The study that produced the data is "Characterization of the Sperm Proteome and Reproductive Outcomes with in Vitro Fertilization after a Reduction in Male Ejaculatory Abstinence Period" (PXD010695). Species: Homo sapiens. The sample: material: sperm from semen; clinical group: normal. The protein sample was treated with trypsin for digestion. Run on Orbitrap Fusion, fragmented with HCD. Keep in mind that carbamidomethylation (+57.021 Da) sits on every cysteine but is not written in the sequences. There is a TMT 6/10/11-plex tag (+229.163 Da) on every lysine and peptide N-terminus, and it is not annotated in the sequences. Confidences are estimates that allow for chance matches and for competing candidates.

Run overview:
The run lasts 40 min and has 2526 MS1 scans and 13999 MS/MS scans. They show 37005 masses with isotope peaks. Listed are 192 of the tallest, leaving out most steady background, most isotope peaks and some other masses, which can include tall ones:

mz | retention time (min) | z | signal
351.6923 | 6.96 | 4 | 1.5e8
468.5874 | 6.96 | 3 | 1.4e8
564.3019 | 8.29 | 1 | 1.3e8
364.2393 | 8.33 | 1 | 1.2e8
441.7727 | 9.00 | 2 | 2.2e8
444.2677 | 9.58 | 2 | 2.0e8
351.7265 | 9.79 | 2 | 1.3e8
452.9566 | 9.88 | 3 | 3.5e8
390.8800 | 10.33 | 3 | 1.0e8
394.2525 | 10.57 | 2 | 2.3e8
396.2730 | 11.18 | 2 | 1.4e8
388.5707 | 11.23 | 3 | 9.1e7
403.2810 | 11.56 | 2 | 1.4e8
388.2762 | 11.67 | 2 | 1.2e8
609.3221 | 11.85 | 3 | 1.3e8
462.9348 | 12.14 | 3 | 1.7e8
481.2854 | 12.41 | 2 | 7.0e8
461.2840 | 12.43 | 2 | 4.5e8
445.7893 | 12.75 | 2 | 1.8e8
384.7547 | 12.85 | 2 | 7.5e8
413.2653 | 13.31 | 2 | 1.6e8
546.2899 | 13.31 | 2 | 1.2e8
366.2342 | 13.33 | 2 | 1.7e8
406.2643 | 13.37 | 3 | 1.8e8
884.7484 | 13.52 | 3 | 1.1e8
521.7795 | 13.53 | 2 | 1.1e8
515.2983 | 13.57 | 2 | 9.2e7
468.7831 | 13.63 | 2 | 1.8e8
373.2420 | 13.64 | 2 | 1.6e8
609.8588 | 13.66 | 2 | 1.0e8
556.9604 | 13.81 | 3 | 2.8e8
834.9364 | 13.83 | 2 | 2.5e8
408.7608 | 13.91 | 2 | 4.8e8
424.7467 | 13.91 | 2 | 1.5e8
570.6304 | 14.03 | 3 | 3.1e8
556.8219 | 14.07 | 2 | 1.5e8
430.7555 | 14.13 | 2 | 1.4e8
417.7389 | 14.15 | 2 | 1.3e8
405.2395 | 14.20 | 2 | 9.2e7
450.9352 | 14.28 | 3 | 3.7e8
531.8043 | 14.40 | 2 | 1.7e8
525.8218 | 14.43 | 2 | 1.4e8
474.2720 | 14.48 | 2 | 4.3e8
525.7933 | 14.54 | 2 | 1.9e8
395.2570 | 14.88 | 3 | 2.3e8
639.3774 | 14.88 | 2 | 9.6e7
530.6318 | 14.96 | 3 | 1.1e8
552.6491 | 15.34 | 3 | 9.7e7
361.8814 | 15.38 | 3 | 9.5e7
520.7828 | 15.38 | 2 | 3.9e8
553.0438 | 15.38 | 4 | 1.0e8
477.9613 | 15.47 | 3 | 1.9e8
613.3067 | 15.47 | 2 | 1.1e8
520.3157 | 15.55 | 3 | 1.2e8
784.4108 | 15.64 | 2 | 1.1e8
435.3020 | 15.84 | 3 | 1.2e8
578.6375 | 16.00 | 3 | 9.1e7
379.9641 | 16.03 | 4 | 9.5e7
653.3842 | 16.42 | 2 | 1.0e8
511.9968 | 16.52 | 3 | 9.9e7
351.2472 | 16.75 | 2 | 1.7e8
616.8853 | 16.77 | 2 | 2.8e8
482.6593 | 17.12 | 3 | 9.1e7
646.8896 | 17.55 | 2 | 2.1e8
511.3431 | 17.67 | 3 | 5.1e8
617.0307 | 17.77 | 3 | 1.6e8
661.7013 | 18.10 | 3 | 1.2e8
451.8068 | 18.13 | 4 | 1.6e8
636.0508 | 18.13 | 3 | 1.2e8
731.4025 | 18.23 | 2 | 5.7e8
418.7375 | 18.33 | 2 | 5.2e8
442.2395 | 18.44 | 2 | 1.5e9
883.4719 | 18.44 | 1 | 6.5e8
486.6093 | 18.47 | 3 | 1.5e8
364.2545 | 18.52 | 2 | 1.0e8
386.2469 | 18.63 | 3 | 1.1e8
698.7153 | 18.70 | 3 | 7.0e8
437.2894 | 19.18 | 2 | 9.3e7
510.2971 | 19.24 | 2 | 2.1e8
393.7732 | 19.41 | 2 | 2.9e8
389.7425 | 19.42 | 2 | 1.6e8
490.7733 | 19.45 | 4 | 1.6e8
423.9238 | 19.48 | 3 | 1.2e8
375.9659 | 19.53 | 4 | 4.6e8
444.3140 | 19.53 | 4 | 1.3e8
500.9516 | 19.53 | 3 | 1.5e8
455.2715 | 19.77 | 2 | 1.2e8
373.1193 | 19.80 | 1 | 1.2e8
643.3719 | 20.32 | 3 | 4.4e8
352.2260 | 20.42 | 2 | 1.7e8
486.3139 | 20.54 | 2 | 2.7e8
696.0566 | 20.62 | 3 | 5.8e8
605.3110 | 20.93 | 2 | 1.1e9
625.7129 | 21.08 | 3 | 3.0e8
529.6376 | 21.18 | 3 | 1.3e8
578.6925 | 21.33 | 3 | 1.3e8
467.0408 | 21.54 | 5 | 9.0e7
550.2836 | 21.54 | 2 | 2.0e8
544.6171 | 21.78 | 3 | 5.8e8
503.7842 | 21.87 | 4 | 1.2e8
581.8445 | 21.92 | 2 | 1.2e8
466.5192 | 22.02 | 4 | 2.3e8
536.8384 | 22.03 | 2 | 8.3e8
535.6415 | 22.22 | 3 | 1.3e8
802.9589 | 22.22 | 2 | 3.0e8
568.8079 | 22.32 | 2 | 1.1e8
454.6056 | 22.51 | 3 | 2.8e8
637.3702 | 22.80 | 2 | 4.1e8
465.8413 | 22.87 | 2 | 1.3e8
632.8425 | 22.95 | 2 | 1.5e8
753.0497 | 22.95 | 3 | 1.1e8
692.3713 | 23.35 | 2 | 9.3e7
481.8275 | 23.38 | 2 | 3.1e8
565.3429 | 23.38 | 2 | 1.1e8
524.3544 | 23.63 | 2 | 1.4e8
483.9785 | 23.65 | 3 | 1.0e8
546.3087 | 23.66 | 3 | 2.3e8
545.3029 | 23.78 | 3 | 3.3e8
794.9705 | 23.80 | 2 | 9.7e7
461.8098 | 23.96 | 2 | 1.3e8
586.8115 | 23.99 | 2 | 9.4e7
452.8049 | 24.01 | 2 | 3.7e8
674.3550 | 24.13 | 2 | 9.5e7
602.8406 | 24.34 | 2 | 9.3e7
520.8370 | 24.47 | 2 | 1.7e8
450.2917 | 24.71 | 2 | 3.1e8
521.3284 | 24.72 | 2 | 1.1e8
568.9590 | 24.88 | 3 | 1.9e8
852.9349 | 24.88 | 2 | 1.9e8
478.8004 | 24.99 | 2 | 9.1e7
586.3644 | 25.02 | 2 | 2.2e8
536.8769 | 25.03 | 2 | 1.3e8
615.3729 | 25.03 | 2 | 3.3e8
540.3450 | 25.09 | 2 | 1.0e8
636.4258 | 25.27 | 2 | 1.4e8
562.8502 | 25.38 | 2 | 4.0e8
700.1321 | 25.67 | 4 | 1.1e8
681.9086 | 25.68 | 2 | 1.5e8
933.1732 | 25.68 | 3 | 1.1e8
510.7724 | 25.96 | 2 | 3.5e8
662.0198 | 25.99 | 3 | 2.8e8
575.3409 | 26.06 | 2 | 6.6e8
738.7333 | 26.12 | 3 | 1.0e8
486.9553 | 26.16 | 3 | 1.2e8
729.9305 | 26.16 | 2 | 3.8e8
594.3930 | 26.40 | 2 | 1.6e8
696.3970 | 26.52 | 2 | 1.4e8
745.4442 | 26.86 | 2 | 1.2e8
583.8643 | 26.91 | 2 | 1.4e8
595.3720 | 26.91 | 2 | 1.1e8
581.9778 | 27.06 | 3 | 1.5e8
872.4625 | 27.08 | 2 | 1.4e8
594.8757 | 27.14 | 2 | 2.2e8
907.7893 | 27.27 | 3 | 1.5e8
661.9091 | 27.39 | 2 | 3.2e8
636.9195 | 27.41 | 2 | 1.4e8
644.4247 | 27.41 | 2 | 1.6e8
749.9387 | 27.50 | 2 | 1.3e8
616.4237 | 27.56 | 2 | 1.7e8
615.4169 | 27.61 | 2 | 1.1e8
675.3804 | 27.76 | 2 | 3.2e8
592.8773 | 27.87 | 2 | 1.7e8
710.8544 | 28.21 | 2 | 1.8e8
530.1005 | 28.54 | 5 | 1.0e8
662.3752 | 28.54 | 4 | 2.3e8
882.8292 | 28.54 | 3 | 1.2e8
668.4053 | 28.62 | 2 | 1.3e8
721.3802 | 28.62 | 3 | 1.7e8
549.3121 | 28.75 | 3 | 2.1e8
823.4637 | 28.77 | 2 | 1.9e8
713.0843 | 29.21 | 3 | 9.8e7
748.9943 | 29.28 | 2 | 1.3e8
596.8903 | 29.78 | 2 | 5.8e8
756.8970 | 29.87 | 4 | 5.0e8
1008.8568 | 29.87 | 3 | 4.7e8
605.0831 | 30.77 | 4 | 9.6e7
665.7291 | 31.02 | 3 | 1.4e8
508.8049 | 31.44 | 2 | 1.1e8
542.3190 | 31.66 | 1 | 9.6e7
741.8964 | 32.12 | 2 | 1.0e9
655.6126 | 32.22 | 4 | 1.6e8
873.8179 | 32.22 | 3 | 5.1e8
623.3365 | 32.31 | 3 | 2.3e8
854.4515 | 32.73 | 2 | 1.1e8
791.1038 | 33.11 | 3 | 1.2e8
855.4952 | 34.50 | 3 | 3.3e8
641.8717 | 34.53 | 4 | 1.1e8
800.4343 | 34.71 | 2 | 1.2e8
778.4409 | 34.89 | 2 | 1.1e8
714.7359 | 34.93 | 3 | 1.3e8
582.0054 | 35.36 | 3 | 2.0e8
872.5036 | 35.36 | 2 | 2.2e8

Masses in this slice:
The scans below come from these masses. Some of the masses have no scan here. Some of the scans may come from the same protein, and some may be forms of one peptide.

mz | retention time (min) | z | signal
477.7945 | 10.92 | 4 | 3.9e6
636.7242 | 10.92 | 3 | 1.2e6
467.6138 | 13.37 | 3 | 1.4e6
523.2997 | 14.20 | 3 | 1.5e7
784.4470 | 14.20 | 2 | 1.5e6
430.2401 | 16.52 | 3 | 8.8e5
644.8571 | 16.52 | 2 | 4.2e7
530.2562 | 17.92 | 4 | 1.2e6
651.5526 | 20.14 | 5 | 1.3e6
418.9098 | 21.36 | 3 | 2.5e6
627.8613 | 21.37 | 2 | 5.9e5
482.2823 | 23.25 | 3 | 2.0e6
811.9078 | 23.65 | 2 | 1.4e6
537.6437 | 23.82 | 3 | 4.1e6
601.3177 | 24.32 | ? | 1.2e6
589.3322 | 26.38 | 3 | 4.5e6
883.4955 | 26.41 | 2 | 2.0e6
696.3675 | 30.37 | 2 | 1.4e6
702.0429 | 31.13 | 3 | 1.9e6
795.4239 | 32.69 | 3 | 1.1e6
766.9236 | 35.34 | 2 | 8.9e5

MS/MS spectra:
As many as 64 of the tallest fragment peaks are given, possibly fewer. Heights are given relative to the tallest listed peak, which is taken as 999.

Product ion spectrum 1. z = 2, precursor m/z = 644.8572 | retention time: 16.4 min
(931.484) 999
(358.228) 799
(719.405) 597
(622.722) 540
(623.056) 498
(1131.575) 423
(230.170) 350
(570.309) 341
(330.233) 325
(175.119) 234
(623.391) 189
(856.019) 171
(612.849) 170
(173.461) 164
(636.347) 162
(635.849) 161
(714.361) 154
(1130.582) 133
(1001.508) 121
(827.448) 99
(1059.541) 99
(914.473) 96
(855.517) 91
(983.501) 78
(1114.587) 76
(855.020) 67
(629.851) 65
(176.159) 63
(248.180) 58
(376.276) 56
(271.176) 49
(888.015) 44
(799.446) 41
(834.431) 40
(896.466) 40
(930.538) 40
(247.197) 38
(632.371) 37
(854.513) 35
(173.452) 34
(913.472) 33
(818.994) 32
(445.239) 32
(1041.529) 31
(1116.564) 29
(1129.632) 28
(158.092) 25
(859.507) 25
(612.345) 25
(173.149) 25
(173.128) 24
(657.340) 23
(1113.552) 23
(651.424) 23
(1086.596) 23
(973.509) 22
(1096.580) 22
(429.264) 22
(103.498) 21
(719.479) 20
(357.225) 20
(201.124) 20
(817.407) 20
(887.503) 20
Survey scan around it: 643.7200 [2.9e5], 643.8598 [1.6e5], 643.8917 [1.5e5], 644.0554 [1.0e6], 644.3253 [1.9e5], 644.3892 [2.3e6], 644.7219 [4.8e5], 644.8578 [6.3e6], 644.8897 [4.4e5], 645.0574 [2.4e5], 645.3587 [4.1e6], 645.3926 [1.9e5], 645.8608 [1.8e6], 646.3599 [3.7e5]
What each peak is: y1+ 175.119, y6+ 632.371, y7+ 719.405, y8+ 834.431, y9+ 931.484, b1+ 358.228, b3+ 570.309, b4+ 657.340, b5+ 714.361, b6+ 827.448, b7+ 914.473, b8+ 1001.508, b9+ 1114.587, y1-NH3+ 158.092, y2-NH3+ 271.176, y3-H2O+ 357.225, y4-NH3+ 445.239, y8-NH3+ 817.407, y9-H2O+ 913.472, b7-H2O+ 896.466, b8-H2O+ 983.501, b9-H2O+ 1096.580, a1+ 330.233, a6+ 799.446, a8+ 973.509, a9+ 1086.596, p-H2O++ 635.849, p-NH3++ 636.347, int. IS-CO 173.128, int. IS 201.124, tag ion 230.170
Match: QPDSGISSIR
Confidence: high
Protein: Dolichyl-diphosphooligosaccharide--protein glycosyltransferase subunit 1 (RPN1, P04843)

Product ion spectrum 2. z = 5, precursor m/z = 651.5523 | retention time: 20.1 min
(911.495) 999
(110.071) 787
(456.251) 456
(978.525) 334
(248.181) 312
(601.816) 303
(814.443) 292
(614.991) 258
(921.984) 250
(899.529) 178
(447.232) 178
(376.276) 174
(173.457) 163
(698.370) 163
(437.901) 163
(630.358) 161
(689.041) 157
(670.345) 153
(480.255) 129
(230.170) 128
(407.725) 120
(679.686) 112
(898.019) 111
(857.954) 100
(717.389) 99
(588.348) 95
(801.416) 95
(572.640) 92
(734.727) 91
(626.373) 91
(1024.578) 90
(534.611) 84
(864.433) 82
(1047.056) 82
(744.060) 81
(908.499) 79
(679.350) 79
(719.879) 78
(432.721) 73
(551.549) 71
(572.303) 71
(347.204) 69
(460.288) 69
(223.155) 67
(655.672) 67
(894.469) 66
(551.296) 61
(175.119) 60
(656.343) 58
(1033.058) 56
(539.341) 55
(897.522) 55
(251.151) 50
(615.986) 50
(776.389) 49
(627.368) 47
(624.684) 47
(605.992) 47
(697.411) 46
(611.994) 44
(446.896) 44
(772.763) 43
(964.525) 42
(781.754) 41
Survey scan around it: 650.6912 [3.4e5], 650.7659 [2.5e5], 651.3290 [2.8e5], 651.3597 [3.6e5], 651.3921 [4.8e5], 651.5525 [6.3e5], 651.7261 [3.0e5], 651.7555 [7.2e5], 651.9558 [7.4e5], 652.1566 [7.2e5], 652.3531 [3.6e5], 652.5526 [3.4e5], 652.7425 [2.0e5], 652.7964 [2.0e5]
What each peak is: y1+ 175.119, y3+ 347.204, y4+ 460.288, y5+ 588.348, y6+ 717.389, y7+ 814.443, y7++ 407.725, y8+ 911.495, y8++ 456.251, y9+ 1024.578, y15++ 908.499, b7++ 601.816, b8++ 670.345, b8+++ 447.232, b9++ 719.879, b9+++ 480.255, b10++ 801.416, b10+++ 534.611, b11++ 857.954, b11+++ 572.303, b12++ 921.984, b12+++ 614.991, b13++ 978.525, b14++ 1047.056, b14+++ 698.370, b15+++ 744.060, b16+++ 781.754, y8-NH3+ 894.469, int. LH-CO 223.155, int. LH 251.151, immonium H 110.071, tag ion 230.170, b11+++ M+1 572.640
Match: GCGPEKDHVYLQLHHLPPEQLATR
Confidence: high
Protein: Succinate dehydrogenase [ubiquinone] flavoprotein subunit, mitochondrial (SDHA, P31040)

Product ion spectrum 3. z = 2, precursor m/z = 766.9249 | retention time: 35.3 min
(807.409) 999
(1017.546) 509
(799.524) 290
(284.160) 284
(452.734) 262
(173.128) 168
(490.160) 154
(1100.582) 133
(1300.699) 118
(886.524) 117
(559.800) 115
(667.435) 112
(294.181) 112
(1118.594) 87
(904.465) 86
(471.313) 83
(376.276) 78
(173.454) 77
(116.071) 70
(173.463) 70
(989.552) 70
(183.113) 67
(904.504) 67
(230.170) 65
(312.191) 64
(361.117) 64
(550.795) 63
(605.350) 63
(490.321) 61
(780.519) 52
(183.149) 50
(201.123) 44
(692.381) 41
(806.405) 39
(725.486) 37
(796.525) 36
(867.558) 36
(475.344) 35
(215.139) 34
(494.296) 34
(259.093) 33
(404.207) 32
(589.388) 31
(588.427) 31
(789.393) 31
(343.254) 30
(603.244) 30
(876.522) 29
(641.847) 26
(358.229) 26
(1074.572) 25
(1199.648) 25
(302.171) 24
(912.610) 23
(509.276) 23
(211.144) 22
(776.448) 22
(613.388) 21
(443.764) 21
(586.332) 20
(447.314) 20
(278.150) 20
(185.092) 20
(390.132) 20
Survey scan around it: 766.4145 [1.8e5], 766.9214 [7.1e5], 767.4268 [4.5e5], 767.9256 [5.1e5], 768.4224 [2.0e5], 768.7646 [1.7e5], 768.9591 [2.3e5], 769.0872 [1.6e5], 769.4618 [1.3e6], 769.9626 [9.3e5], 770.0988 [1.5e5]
What each peak is: y1+ 116.071, y2+ 215.139, b1+ 343.254, b2+ 490.321, b3+ 605.350, b4+ 692.381, b5+ 807.409, b6+ 904.465, b7+ 1017.546, b8+ 1118.594, b5-H2O+ 789.393, b8-H2O+ 1100.582, b9-H2O+ 1199.648, b10-H2O+ 1300.699, a7+ 989.552, int. TV-CO 173.128, int. TV-H2O 183.113, int. PI-CO 183.149, int. TV 201.123, int. PI 211.144, int. TVT-H2O 284.160, int. PIT-H2O 294.181, int. TVT 302.171, int. PIT 312.191, tag ion 230.170
Match: LFDSDPITVTVP
Confidence: high
Protein: Clusterin (CLU, P10909)

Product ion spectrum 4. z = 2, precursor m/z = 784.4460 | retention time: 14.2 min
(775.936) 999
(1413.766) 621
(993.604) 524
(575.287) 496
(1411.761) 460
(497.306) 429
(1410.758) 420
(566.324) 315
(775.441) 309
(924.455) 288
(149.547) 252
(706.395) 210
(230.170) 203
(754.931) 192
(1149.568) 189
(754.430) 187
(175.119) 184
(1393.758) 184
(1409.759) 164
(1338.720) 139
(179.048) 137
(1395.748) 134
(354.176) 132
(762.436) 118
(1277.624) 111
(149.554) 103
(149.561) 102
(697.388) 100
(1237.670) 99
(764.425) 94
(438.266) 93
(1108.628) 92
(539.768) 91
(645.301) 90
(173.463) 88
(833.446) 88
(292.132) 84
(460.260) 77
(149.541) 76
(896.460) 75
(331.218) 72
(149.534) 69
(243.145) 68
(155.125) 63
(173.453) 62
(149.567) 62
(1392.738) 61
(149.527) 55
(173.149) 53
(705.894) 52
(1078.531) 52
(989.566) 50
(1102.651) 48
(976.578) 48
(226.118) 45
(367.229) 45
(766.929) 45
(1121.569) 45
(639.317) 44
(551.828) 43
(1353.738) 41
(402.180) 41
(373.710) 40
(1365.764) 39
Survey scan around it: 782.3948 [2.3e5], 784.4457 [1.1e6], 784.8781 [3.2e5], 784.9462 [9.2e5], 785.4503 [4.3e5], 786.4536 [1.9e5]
What each peak is: y1+ 175.119, y6+ 993.604, y6++ 497.306, y7+ 1108.628, y8+ 1237.670, b1+ 331.218, b2+ 460.260, b3+ 575.287, b5+ 989.566, b6+ 1102.651, b6++ 551.828, b8++ 697.388, y6-NH3+ 976.578, p-H2O++ 775.441, p-NH3++ 775.936, tag ion 230.170
Match: TEDGKIYQR
Confidence: high
Protein: Succinate dehydrogenase [ubiquinone] flavoprotein subunit, mitochondrial (SDHA, P31040)

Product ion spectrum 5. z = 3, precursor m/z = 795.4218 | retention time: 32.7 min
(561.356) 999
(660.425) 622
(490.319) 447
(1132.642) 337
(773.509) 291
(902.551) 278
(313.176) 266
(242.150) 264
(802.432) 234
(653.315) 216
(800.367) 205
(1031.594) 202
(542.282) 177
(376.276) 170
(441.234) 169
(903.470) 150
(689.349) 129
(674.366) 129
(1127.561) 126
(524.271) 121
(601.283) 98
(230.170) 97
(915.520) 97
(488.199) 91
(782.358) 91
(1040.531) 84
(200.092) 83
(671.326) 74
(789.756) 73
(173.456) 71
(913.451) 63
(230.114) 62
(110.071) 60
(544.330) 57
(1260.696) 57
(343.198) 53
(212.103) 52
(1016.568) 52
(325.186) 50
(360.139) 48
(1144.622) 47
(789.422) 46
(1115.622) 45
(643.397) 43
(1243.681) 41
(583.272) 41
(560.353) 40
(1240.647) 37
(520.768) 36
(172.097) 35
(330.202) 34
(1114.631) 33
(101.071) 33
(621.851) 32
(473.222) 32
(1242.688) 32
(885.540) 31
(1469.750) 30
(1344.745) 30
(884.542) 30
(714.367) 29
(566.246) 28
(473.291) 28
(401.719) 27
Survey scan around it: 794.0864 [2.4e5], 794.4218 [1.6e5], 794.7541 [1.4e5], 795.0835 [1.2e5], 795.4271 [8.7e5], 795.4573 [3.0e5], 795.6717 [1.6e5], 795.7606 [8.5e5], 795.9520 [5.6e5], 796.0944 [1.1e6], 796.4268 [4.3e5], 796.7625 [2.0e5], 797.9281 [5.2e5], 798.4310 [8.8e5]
What each peak is: y6+ 674.366, y7++ 401.719, y8+ 903.470, y9+ 1040.531, y9++ 520.768, y10+ 1127.561, y11+ 1240.647, y13+ 1469.750, b4+ 689.349, b5+ 802.432, b6+ 915.520, b7+ 1016.568, b8+ 1144.622, b10+ 1344.745, p-H2O+++ 789.422, p-NH3+++ 789.756, immonium Q 101.071, immonium H 110.071, tag ion 230.170
Match: QAMEILTQLSHTQPTLGMR
Confidence: fairly high
Protein: Maestro heat-like repeat-containing protein family member 7 (MROH7, Q68CQ1)

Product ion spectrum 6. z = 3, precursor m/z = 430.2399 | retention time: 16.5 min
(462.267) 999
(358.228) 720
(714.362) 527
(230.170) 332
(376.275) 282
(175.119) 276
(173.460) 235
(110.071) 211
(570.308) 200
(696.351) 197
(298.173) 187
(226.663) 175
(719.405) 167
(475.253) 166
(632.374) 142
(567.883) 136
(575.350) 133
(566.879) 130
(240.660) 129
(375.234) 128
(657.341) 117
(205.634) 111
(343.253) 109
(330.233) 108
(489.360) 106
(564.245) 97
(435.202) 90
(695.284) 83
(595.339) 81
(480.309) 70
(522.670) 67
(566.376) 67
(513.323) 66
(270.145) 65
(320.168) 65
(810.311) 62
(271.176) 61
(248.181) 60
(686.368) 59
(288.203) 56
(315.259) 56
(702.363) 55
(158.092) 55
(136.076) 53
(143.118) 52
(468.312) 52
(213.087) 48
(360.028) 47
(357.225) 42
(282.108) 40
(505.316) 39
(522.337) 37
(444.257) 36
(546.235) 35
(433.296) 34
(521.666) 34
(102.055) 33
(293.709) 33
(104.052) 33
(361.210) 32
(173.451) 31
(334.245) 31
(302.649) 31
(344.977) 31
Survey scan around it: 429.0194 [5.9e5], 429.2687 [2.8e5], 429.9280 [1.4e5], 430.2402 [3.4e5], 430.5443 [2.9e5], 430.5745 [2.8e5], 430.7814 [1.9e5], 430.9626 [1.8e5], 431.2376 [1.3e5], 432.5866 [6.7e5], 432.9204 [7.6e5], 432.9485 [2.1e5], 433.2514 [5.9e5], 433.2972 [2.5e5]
The same neutral mass as scan 1, at another charge and at about the same time. The peaks in common include that scan's b1+, b3+, b4+, b5+, y1+, y6+ and y7+.
What each peak is: y1+ 175.119, y2+ 288.203, y3+ 375.234, y4+ 462.267, y5+ 575.350, y6+ 632.374, y7+ 719.405, b1+ 358.228, b3+ 570.308, b4+ 657.341, b5+ 714.362, y1-NH3+ 158.092, y2-NH3+ 271.176, y3-H2O+ 357.225, y4-H2O+ 444.257, b5-H2O+ 696.351, a1+ 330.233, a5+ 686.368, int. PD 213.087, tag ion 230.170
Match: QPDSGISSIR
Confidence: high
Protein: Dolichyl-diphosphooligosaccharide--protein glycosyltransferase subunit 1 (RPN1, P04843)

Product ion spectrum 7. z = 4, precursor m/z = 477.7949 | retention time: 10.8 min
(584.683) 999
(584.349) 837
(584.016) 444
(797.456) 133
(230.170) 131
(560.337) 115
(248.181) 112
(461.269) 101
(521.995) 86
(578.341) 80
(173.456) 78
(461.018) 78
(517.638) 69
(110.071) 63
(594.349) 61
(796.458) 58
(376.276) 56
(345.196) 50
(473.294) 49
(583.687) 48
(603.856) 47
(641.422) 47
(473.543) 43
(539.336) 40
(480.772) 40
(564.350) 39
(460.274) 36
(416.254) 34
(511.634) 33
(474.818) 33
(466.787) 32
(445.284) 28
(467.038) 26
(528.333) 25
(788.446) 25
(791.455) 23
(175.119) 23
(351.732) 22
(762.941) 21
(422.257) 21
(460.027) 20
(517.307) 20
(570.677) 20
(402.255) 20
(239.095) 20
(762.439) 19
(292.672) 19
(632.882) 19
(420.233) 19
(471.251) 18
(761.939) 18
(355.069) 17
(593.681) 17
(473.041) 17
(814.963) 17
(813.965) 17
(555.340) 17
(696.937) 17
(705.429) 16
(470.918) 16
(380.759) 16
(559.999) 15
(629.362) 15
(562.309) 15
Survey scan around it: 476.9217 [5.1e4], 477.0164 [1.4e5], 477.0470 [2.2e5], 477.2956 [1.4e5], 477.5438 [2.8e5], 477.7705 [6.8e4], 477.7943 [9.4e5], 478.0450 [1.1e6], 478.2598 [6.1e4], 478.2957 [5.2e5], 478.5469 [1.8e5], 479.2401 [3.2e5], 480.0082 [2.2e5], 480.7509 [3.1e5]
What each peak is: y1+ 376.276, y4++ 474.818, y5++ 539.336, y6++ 603.856, y7+++ 521.995, b1+ 345.196, b2++ 351.732, b3++ 416.254, b4++ 480.772, b7+++ 511.634, p-H2O++++ 473.294, p-NH3++++ 473.543, tag ion 230.170
Match: DKEETNKK
Confidence: fairly high
Protein: Maestro heat-like repeat-containing protein family member 7 (MROH7, Q68CQ1)

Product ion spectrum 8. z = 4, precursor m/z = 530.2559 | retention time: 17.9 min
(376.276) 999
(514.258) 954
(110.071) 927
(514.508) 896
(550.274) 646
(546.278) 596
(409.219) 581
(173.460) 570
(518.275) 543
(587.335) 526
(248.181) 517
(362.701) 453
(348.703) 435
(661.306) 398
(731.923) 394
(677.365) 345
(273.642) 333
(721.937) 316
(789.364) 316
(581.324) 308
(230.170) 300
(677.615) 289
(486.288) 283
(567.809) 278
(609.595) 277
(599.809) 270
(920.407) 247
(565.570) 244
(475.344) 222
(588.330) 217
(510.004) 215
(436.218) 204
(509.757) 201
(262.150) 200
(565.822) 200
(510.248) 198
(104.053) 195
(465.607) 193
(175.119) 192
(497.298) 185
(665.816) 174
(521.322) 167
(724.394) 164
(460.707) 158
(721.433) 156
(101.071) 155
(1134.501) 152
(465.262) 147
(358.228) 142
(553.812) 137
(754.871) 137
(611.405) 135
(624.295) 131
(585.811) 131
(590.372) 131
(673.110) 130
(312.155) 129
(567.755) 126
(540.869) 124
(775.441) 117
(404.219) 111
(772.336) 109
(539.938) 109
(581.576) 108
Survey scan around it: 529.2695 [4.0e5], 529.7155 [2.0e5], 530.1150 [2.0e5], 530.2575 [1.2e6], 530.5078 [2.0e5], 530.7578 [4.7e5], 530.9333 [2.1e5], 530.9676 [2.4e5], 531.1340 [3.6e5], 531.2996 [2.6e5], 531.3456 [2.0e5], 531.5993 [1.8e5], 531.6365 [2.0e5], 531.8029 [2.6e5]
What each peak is: y1+ 175.119, y2+ 262.150, y3+ 409.219, y4+ 546.278, y4++ 273.642, y5+ 661.306, y6+ 789.364, y7+ 920.407, y7++ 460.707, y9+ 1134.501, y9++ 567.755, y10++ 624.295, b1+ 358.228, b2+ 486.288, b3+ 587.335, b4+ 724.394, b4++ 362.701, b5++ 436.218, b7++ 550.274, b8++ 599.809, y6-NH3+ 772.336, p-CH4SO++++ 514.258, immonium Q 101.071, immonium M 104.053, immonium H 110.071, tag ion 230.170, p-CH4SO++++ M+1 514.508
Match: QQTHM(+15.99)LDVMQDHFSR
Confidence: high
Protein: Clusterin (CLU, P10909)

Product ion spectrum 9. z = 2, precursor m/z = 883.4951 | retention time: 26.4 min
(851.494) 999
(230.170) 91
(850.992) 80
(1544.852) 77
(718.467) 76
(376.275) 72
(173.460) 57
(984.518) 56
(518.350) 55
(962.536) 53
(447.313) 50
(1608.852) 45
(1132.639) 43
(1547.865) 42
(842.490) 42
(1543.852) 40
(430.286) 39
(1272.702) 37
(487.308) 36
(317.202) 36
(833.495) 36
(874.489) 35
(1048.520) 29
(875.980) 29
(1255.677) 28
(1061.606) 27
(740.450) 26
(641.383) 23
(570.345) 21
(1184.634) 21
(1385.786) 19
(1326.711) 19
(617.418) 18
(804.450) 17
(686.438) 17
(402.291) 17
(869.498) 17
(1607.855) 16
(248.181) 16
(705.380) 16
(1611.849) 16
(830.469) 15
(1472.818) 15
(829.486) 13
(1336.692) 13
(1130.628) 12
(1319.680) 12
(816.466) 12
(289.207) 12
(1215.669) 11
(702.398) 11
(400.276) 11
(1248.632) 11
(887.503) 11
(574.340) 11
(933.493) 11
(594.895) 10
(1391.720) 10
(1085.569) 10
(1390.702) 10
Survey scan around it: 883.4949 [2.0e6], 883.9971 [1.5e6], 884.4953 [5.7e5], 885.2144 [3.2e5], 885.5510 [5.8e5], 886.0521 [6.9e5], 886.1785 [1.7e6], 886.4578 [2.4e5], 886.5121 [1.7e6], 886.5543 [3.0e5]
What each peak is: y1+ 376.275, y2+ 447.313, y3+ 518.350, y4+ 617.418, y5+ 718.467, y6+ 833.495, y7+ 962.536, y8+ 1061.606, y9+ 1132.639, y11+ 1336.692, b1+ 317.202, b2+ 430.286, b3+ 487.308, b5+ 705.380, b6+ 804.450, b7+ 933.493, b8+ 1048.520, b10+ 1248.632, b11+ 1319.680, b12+ 1390.702, y6-NH3+ 816.466, y11-CH4SO+ 1272.702, y12-CH4SO+ 1385.786, b4-CH4SO+ 570.345, b5-CH4SO+ 641.383, b6-CH4SO+ 740.450, b7-CH4SO+ 869.498, b8-CH4SO+ 984.518, b9-CH4SO+ 1085.569, b10-CH4SO+ 1184.634, b11-CH4SO+ 1255.677, b12-CH4SO+ 1326.711, a1+ 289.207, a2+ 402.291, p-CH4SO++ 851.494, p-H2O++ 874.489, tag ion 230.170
Match: SLGM(+15.99)AVEDTVAAK
Confidence: high
Protein: Ketimine reductase mu-crystallin (CRYM, Q14894)

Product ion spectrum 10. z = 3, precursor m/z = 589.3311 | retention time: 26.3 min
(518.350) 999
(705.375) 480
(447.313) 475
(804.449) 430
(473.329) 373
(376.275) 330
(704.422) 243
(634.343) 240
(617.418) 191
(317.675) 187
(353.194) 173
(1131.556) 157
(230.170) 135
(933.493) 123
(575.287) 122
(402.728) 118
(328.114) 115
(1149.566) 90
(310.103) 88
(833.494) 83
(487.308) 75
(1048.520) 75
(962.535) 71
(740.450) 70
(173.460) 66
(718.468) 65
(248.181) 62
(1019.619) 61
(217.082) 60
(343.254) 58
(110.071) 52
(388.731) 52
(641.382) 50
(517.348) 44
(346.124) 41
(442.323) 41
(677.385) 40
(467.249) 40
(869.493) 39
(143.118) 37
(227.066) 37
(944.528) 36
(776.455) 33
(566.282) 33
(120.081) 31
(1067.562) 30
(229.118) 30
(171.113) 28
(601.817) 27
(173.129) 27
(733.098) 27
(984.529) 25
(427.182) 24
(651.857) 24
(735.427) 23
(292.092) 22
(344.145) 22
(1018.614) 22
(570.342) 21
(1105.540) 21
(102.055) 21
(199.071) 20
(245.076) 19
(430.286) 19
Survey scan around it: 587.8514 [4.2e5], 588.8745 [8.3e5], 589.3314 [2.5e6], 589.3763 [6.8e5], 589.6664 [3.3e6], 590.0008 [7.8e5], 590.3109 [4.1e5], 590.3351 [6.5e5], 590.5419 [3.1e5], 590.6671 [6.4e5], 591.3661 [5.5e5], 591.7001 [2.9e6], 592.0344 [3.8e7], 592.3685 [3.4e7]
The same neutral mass as scan 9, at another charge and at about the same time. Recurring here: that scan's b8+, y1+, y2+, y3+, y4+, y5+, y6+ and y7+.
What each peak is: y1+ 376.275, y2+ 447.313, y3+ 518.350, y4+ 617.418, y5+ 718.468, y6+ 833.494, y7+ 962.535, b2+ 430.286, b3+ 487.308, b4+ 634.343, b5+ 705.375, b6+ 804.449, b7+ 933.493, b8+ 1048.520, b9+ 1149.566, y7-H2O+ 944.528, b4-CH4SO+ 570.342, b5-CH4SO+ 641.382, b6-CH4SO+ 740.450, b7-CH4SO+ 869.493, b9-H2O+ 1131.556, a5+ 677.385, a6+ 776.455, int. LG-CO 143.118, int. LG 171.113, int. DT-H2O 199.071, int. DT 217.082, int. ED-H2O 227.066, int. VE 229.118, int. ED 245.076, int. EDT-H2O 328.114, int. VED 344.145, int. EDT 346.124, immonium E 102.055, tag ion 230.170
Match: SLGM(+15.99)AVEDTVAAK
Confidence: high
Protein: Ketimine reductase mu-crystallin (CRYM, Q14894)

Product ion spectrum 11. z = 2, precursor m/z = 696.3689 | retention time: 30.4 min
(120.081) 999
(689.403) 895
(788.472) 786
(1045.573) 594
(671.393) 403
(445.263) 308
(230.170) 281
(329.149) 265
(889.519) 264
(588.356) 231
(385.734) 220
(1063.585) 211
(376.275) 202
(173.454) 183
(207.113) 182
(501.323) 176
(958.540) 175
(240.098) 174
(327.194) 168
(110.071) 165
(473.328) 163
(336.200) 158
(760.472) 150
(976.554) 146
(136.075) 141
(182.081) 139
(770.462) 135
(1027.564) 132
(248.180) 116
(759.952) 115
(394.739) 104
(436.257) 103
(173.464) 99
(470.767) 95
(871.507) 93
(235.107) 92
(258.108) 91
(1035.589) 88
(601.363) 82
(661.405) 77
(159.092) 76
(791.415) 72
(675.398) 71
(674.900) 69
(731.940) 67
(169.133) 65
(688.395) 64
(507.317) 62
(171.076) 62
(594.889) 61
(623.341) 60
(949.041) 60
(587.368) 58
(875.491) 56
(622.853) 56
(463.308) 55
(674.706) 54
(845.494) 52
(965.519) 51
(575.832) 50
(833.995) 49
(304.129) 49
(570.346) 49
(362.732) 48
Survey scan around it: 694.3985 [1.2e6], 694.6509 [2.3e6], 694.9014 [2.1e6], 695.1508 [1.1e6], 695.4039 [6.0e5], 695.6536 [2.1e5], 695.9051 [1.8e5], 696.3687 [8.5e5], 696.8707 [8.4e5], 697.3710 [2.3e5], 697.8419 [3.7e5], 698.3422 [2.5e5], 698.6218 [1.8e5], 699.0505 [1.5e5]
What each peak is: y1+ 182.081, y2+ 329.149, b3+ 501.323, b4+ 588.356, b5+ 689.403, b6+ 788.472, b7+ 889.519, b8+ 976.554, b9+ 1063.585, b4-H2O+ 570.346, b5-H2O+ 671.393, b6-H2O+ 770.462, b7-H2O+ 871.507, b8-H2O+ 958.540, b9-H2O+ 1045.573, a3+ 473.328, a5+ 661.405, a6+ 760.472, a9+ 1035.589, int. SF-CO 207.113, int. SF 235.107, immonium F 120.081, immonium Y 136.075, tag ion 230.170
Match: TGLSTVTSSFY
Confidence: high
Protein: Centrosome-associated protein ALMS1 (ALMS1, Q8TCU4)

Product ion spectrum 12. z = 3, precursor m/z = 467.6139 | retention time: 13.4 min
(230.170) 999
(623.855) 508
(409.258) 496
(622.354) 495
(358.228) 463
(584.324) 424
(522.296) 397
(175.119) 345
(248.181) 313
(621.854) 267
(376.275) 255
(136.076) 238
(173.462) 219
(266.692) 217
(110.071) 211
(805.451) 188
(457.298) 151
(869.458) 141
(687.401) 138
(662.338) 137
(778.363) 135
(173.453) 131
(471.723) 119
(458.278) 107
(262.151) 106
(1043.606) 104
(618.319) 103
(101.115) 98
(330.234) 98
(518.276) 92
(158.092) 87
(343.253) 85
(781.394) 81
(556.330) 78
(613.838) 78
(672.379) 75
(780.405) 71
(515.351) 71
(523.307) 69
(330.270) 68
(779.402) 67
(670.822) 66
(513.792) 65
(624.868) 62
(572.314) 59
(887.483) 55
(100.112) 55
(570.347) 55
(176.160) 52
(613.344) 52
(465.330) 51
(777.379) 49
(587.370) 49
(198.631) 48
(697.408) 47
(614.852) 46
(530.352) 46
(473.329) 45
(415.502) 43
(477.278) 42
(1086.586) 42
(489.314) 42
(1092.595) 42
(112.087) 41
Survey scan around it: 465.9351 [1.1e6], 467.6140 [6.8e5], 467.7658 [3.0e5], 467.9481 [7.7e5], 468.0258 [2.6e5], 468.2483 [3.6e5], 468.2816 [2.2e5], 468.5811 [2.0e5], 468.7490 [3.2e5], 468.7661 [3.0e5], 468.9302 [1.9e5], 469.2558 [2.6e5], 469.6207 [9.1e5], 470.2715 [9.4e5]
What each peak is: y1+ 376.275, y2++ 266.692, y5++ 409.258, y7+ 1043.606, b1+ 358.228, b3+ 584.324, b4+ 697.408, b6+ 869.458, y2-NH3+ 515.351, y4-NH3+ 687.401, y7-NH3++ 513.792, a1+ 330.234, a3+ 556.330, immonium R-NH3 112.087, tag ion 230.170
Match: QPELGDRK
Confidence: high
Protein: Centrosome-associated protein ALMS1 (ALMS1, Q8TCU4)

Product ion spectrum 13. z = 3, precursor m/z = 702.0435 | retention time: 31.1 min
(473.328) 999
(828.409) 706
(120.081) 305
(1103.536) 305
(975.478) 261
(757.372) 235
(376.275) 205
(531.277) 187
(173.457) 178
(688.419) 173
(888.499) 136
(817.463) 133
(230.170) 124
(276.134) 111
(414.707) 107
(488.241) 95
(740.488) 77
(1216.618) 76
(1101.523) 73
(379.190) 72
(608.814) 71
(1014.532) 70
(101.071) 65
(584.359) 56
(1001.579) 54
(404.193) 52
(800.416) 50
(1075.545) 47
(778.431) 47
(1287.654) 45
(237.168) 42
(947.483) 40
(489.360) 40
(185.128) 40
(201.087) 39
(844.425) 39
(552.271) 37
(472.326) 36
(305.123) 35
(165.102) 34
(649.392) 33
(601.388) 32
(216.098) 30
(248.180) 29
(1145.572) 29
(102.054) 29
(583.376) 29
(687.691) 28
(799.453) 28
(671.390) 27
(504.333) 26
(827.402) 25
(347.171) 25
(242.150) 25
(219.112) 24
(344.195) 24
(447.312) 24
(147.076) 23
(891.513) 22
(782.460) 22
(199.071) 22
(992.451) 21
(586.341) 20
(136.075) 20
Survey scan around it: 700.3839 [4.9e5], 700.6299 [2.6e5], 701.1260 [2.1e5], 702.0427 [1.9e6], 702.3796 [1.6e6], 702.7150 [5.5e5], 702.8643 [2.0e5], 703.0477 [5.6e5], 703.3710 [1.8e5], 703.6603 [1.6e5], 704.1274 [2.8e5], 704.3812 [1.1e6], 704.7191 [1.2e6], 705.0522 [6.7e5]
What each peak is: y1+ 376.275, y2+ 473.328, y2++ 237.168, y3+ 601.388, y4+ 688.419, y5+ 817.463, y6+ 888.499, y7+ 1001.579, b2+ 531.277, b4+ 757.372, b5+ 828.409, b6+ 975.478, b7+ 1103.536, b8+ 1216.618, b9+ 1287.654, y3-H2O+ 583.376, y3-NH3+ 584.359, y4-NH3+ 671.390, y5-H2O+ 799.453, a5+ 800.416, a6+ 947.483, a7+ 1075.545, int. LA 185.128, int. EA 201.087, int. SQ 216.098, int. AF 219.112, int. QL 242.150, int. FQ 276.134, int. AFQ 347.171, immonium Q 101.071, immonium E 102.054, immonium F 120.081, tag ion 230.170
Match: WDPEAFQLAESQPK
Confidence: high
Protein: Dynein axonemal heavy chain 1 (DNAH1, Q9P2D7)

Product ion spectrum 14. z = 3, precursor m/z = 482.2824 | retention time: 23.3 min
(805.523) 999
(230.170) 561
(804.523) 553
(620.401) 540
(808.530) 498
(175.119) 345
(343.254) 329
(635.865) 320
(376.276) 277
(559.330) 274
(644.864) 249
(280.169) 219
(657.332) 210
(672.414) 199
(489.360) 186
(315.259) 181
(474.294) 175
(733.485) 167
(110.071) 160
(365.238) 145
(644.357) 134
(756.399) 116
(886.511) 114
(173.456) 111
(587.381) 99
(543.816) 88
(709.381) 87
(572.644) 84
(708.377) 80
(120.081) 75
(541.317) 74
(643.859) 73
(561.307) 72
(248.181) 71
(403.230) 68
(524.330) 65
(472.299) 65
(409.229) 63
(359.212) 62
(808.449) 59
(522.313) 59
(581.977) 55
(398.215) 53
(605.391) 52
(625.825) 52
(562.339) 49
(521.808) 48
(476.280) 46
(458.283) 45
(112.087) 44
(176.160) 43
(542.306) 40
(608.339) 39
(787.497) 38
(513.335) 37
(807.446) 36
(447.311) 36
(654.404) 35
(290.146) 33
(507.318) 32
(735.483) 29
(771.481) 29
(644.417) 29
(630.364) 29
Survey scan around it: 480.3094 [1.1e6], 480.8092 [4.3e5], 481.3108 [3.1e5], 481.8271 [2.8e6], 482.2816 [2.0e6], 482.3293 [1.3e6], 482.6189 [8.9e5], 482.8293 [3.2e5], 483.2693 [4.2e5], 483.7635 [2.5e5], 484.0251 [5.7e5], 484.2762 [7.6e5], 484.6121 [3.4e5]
What each peak is: y1+ 175.119, y2+ 290.146, y3+ 403.230, y4++ 280.169, y9++ 543.816, b1+ 359.212, b2+ 472.299, b3+ 559.330, b4+ 672.414, b5+ 771.481, b6+ 886.511, b7++ 521.808, b9++ 635.865, y4-NH3+ 542.306, y5-NH3+ 657.332, y6-NH3+ 756.399, b3-H2O+ 541.317, b4-H2O+ 654.404, a4+ 644.417, p-H2O+++ 476.280, immonium R-NH3 112.087, tag ion 230.170, b7++ M+1 522.313
Match: ELSLVDRLDR
Confidence: high
Protein: Centrosome-associated protein ALMS1 (ALMS1, Q8TCU4)

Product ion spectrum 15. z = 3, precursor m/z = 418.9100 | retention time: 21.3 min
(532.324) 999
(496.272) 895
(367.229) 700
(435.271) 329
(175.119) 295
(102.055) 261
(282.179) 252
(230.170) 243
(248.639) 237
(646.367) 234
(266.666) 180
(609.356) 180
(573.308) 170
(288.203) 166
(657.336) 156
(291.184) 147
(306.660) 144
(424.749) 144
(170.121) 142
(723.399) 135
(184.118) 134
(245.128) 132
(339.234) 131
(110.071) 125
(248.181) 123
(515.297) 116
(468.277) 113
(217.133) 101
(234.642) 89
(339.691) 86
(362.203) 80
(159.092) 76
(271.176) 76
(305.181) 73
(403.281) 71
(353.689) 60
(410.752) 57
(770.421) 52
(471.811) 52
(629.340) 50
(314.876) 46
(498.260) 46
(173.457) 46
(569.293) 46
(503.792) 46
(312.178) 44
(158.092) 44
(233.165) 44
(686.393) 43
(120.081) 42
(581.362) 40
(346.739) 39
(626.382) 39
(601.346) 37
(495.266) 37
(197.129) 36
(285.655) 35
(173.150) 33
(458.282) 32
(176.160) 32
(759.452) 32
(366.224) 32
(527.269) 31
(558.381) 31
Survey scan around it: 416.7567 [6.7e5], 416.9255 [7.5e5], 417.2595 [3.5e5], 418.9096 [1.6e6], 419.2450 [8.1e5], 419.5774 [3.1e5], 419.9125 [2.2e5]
What each peak is: y1+ 175.119, y2+ 288.203, y3+ 435.271, y4+ 532.324, y4++ 266.666, y5+ 646.367, y6+ 759.452, b1+ 367.229, b1++ 184.118, b2+ 496.272, b2++ 248.639, b3+ 609.356, b3++ 305.181, b4+ 723.399, b4++ 362.203, y1-NH3+ 158.092, y2-NH3+ 271.176, y4-NH3+ 515.297, y5-NH3+ 629.340, b4-NH3++ 353.689, a1+ 339.234, a2+ 468.277, a3+ 581.362, int. PF-CO 217.133, int. PF 245.128, immonium E 102.055, immonium H 110.071, immonium F 120.081, tag ion 230.170
Match: HELNPFIR
Confidence: high
Protein: Maestro heat-like repeat-containing protein family member 7 (MROH7, Q68CQ1)

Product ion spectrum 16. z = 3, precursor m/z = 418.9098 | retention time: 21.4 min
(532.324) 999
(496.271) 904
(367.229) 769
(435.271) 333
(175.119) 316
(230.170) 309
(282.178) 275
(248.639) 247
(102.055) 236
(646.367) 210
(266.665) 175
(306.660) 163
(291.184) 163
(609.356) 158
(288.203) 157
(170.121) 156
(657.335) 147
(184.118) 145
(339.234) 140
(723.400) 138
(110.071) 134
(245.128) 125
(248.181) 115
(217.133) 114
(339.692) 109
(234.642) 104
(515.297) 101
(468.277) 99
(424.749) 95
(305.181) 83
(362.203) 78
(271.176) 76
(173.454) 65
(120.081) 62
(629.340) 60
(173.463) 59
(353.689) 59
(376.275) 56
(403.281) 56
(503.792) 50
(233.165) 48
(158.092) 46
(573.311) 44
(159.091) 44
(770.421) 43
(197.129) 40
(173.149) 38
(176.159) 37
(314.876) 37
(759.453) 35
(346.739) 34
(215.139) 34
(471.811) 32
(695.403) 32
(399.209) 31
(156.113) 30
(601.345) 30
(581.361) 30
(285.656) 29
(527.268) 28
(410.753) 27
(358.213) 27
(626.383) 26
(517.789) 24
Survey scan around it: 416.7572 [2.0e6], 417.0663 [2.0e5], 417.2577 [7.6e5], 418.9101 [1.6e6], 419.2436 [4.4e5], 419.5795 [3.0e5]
Same precursor as scan 15 and at about the same time. Shared peaks include scan 15's b4++, y1+, y2+, y3+, y4+, y4++, y5+ and y6+.
What each peak is: y1+ 175.119, y2+ 288.203, y3+ 435.271, y4+ 532.324, y4++ 266.665, y5+ 646.367, y6+ 759.453, b1+ 367.229, b1++ 184.118, b2+ 496.271, b2++ 248.639, b3+ 609.356, b3++ 305.181, b4+ 723.400, b4++ 362.203, y1-NH3+ 158.092, y2-NH3+ 271.176, y4-NH3+ 515.297, y5-NH3+ 629.340, b4-NH3++ 353.689, a1+ 339.234, a2+ 468.277, a3+ 581.361, a4+ 695.403, int. PF-CO 217.133, int. PF 245.128, int. PFI 358.213, immonium E 102.055, immonium H 110.071, immonium F 120.081, tag ion 230.170
Match: HELNPFIR
Confidence: high
Protein: Maestro heat-like repeat-containing protein family member 7 (MROH7, Q68CQ1)

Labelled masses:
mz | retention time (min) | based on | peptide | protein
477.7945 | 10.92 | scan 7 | DKEETNKK | MROH7
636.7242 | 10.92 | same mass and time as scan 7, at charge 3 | DKEETNKK | MROH7
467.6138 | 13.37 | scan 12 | QPELGDRK | ALMS1
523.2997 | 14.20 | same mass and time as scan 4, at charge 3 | TEDGKIYQR | SDHA
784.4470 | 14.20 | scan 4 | TEDGKIYQR | SDHA
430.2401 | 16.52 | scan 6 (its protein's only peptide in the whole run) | QPDSGISSIR | RPN1 (rests on one peptide)
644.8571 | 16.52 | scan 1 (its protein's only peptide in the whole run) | QPDSGISSIR | RPN1 (rests on one peptide)
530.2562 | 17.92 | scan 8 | QQTHM(+15.99)LDVMQDHFSR | CLU
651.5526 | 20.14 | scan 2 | GCGPEKDHVYLQLHHLPPEQLATR | SDHA
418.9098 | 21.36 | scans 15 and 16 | HELNPFIR | MROH7
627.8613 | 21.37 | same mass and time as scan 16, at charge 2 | HELNPFIR | MROH7
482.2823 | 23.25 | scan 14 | ELSLVDRLDR | ALMS1
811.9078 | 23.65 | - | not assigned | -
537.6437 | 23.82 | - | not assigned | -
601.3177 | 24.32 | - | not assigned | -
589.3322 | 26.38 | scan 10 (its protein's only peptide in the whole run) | SLGM(+15.99)AVEDTVAAK | CRYM (rests on one peptide)
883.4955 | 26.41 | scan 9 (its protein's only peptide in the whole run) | SLGM(+15.99)AVEDTVAAK | CRYM (rests on one peptide)
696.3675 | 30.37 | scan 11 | TGLSTVTSSFY | ALMS1
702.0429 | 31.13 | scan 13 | WDPEAFQLAESQPK | DNAH1
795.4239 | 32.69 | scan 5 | QAMEILTQLSHTQPTLGMR | MROH7
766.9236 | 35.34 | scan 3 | LFDSDPITVTVP | CLU

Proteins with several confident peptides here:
- Scans 2 and 4: 2 peptides of Succinate dehydrogenase [ubiquinone] flavoprotein subunit, mitochondrial (SDHA, P31040). These scans cover residues 163-171 and 356-379 of its 664 residues.
- Scans 3 and 8: 2 peptides of Clusterin (CLU, P10909). These scans cover residues 168-182 and 409-420 of its 449 residues.
- Scans 5, 7, 15 and 16: 3 peptides of Maestro heat-like repeat-containing protein family member 7 (MROH7, Q68CQ1). These scans cover residues 173-180, 481-499 and 649-656 of its 1323 residues.
- Scans 11, 12 and 14: 3 peptides of Centrosome-associated protein ALMS1 (ALMS1, Q8TCU4). These scans cover residues 1749-1759 and 3614-3631 of its 4168 residues.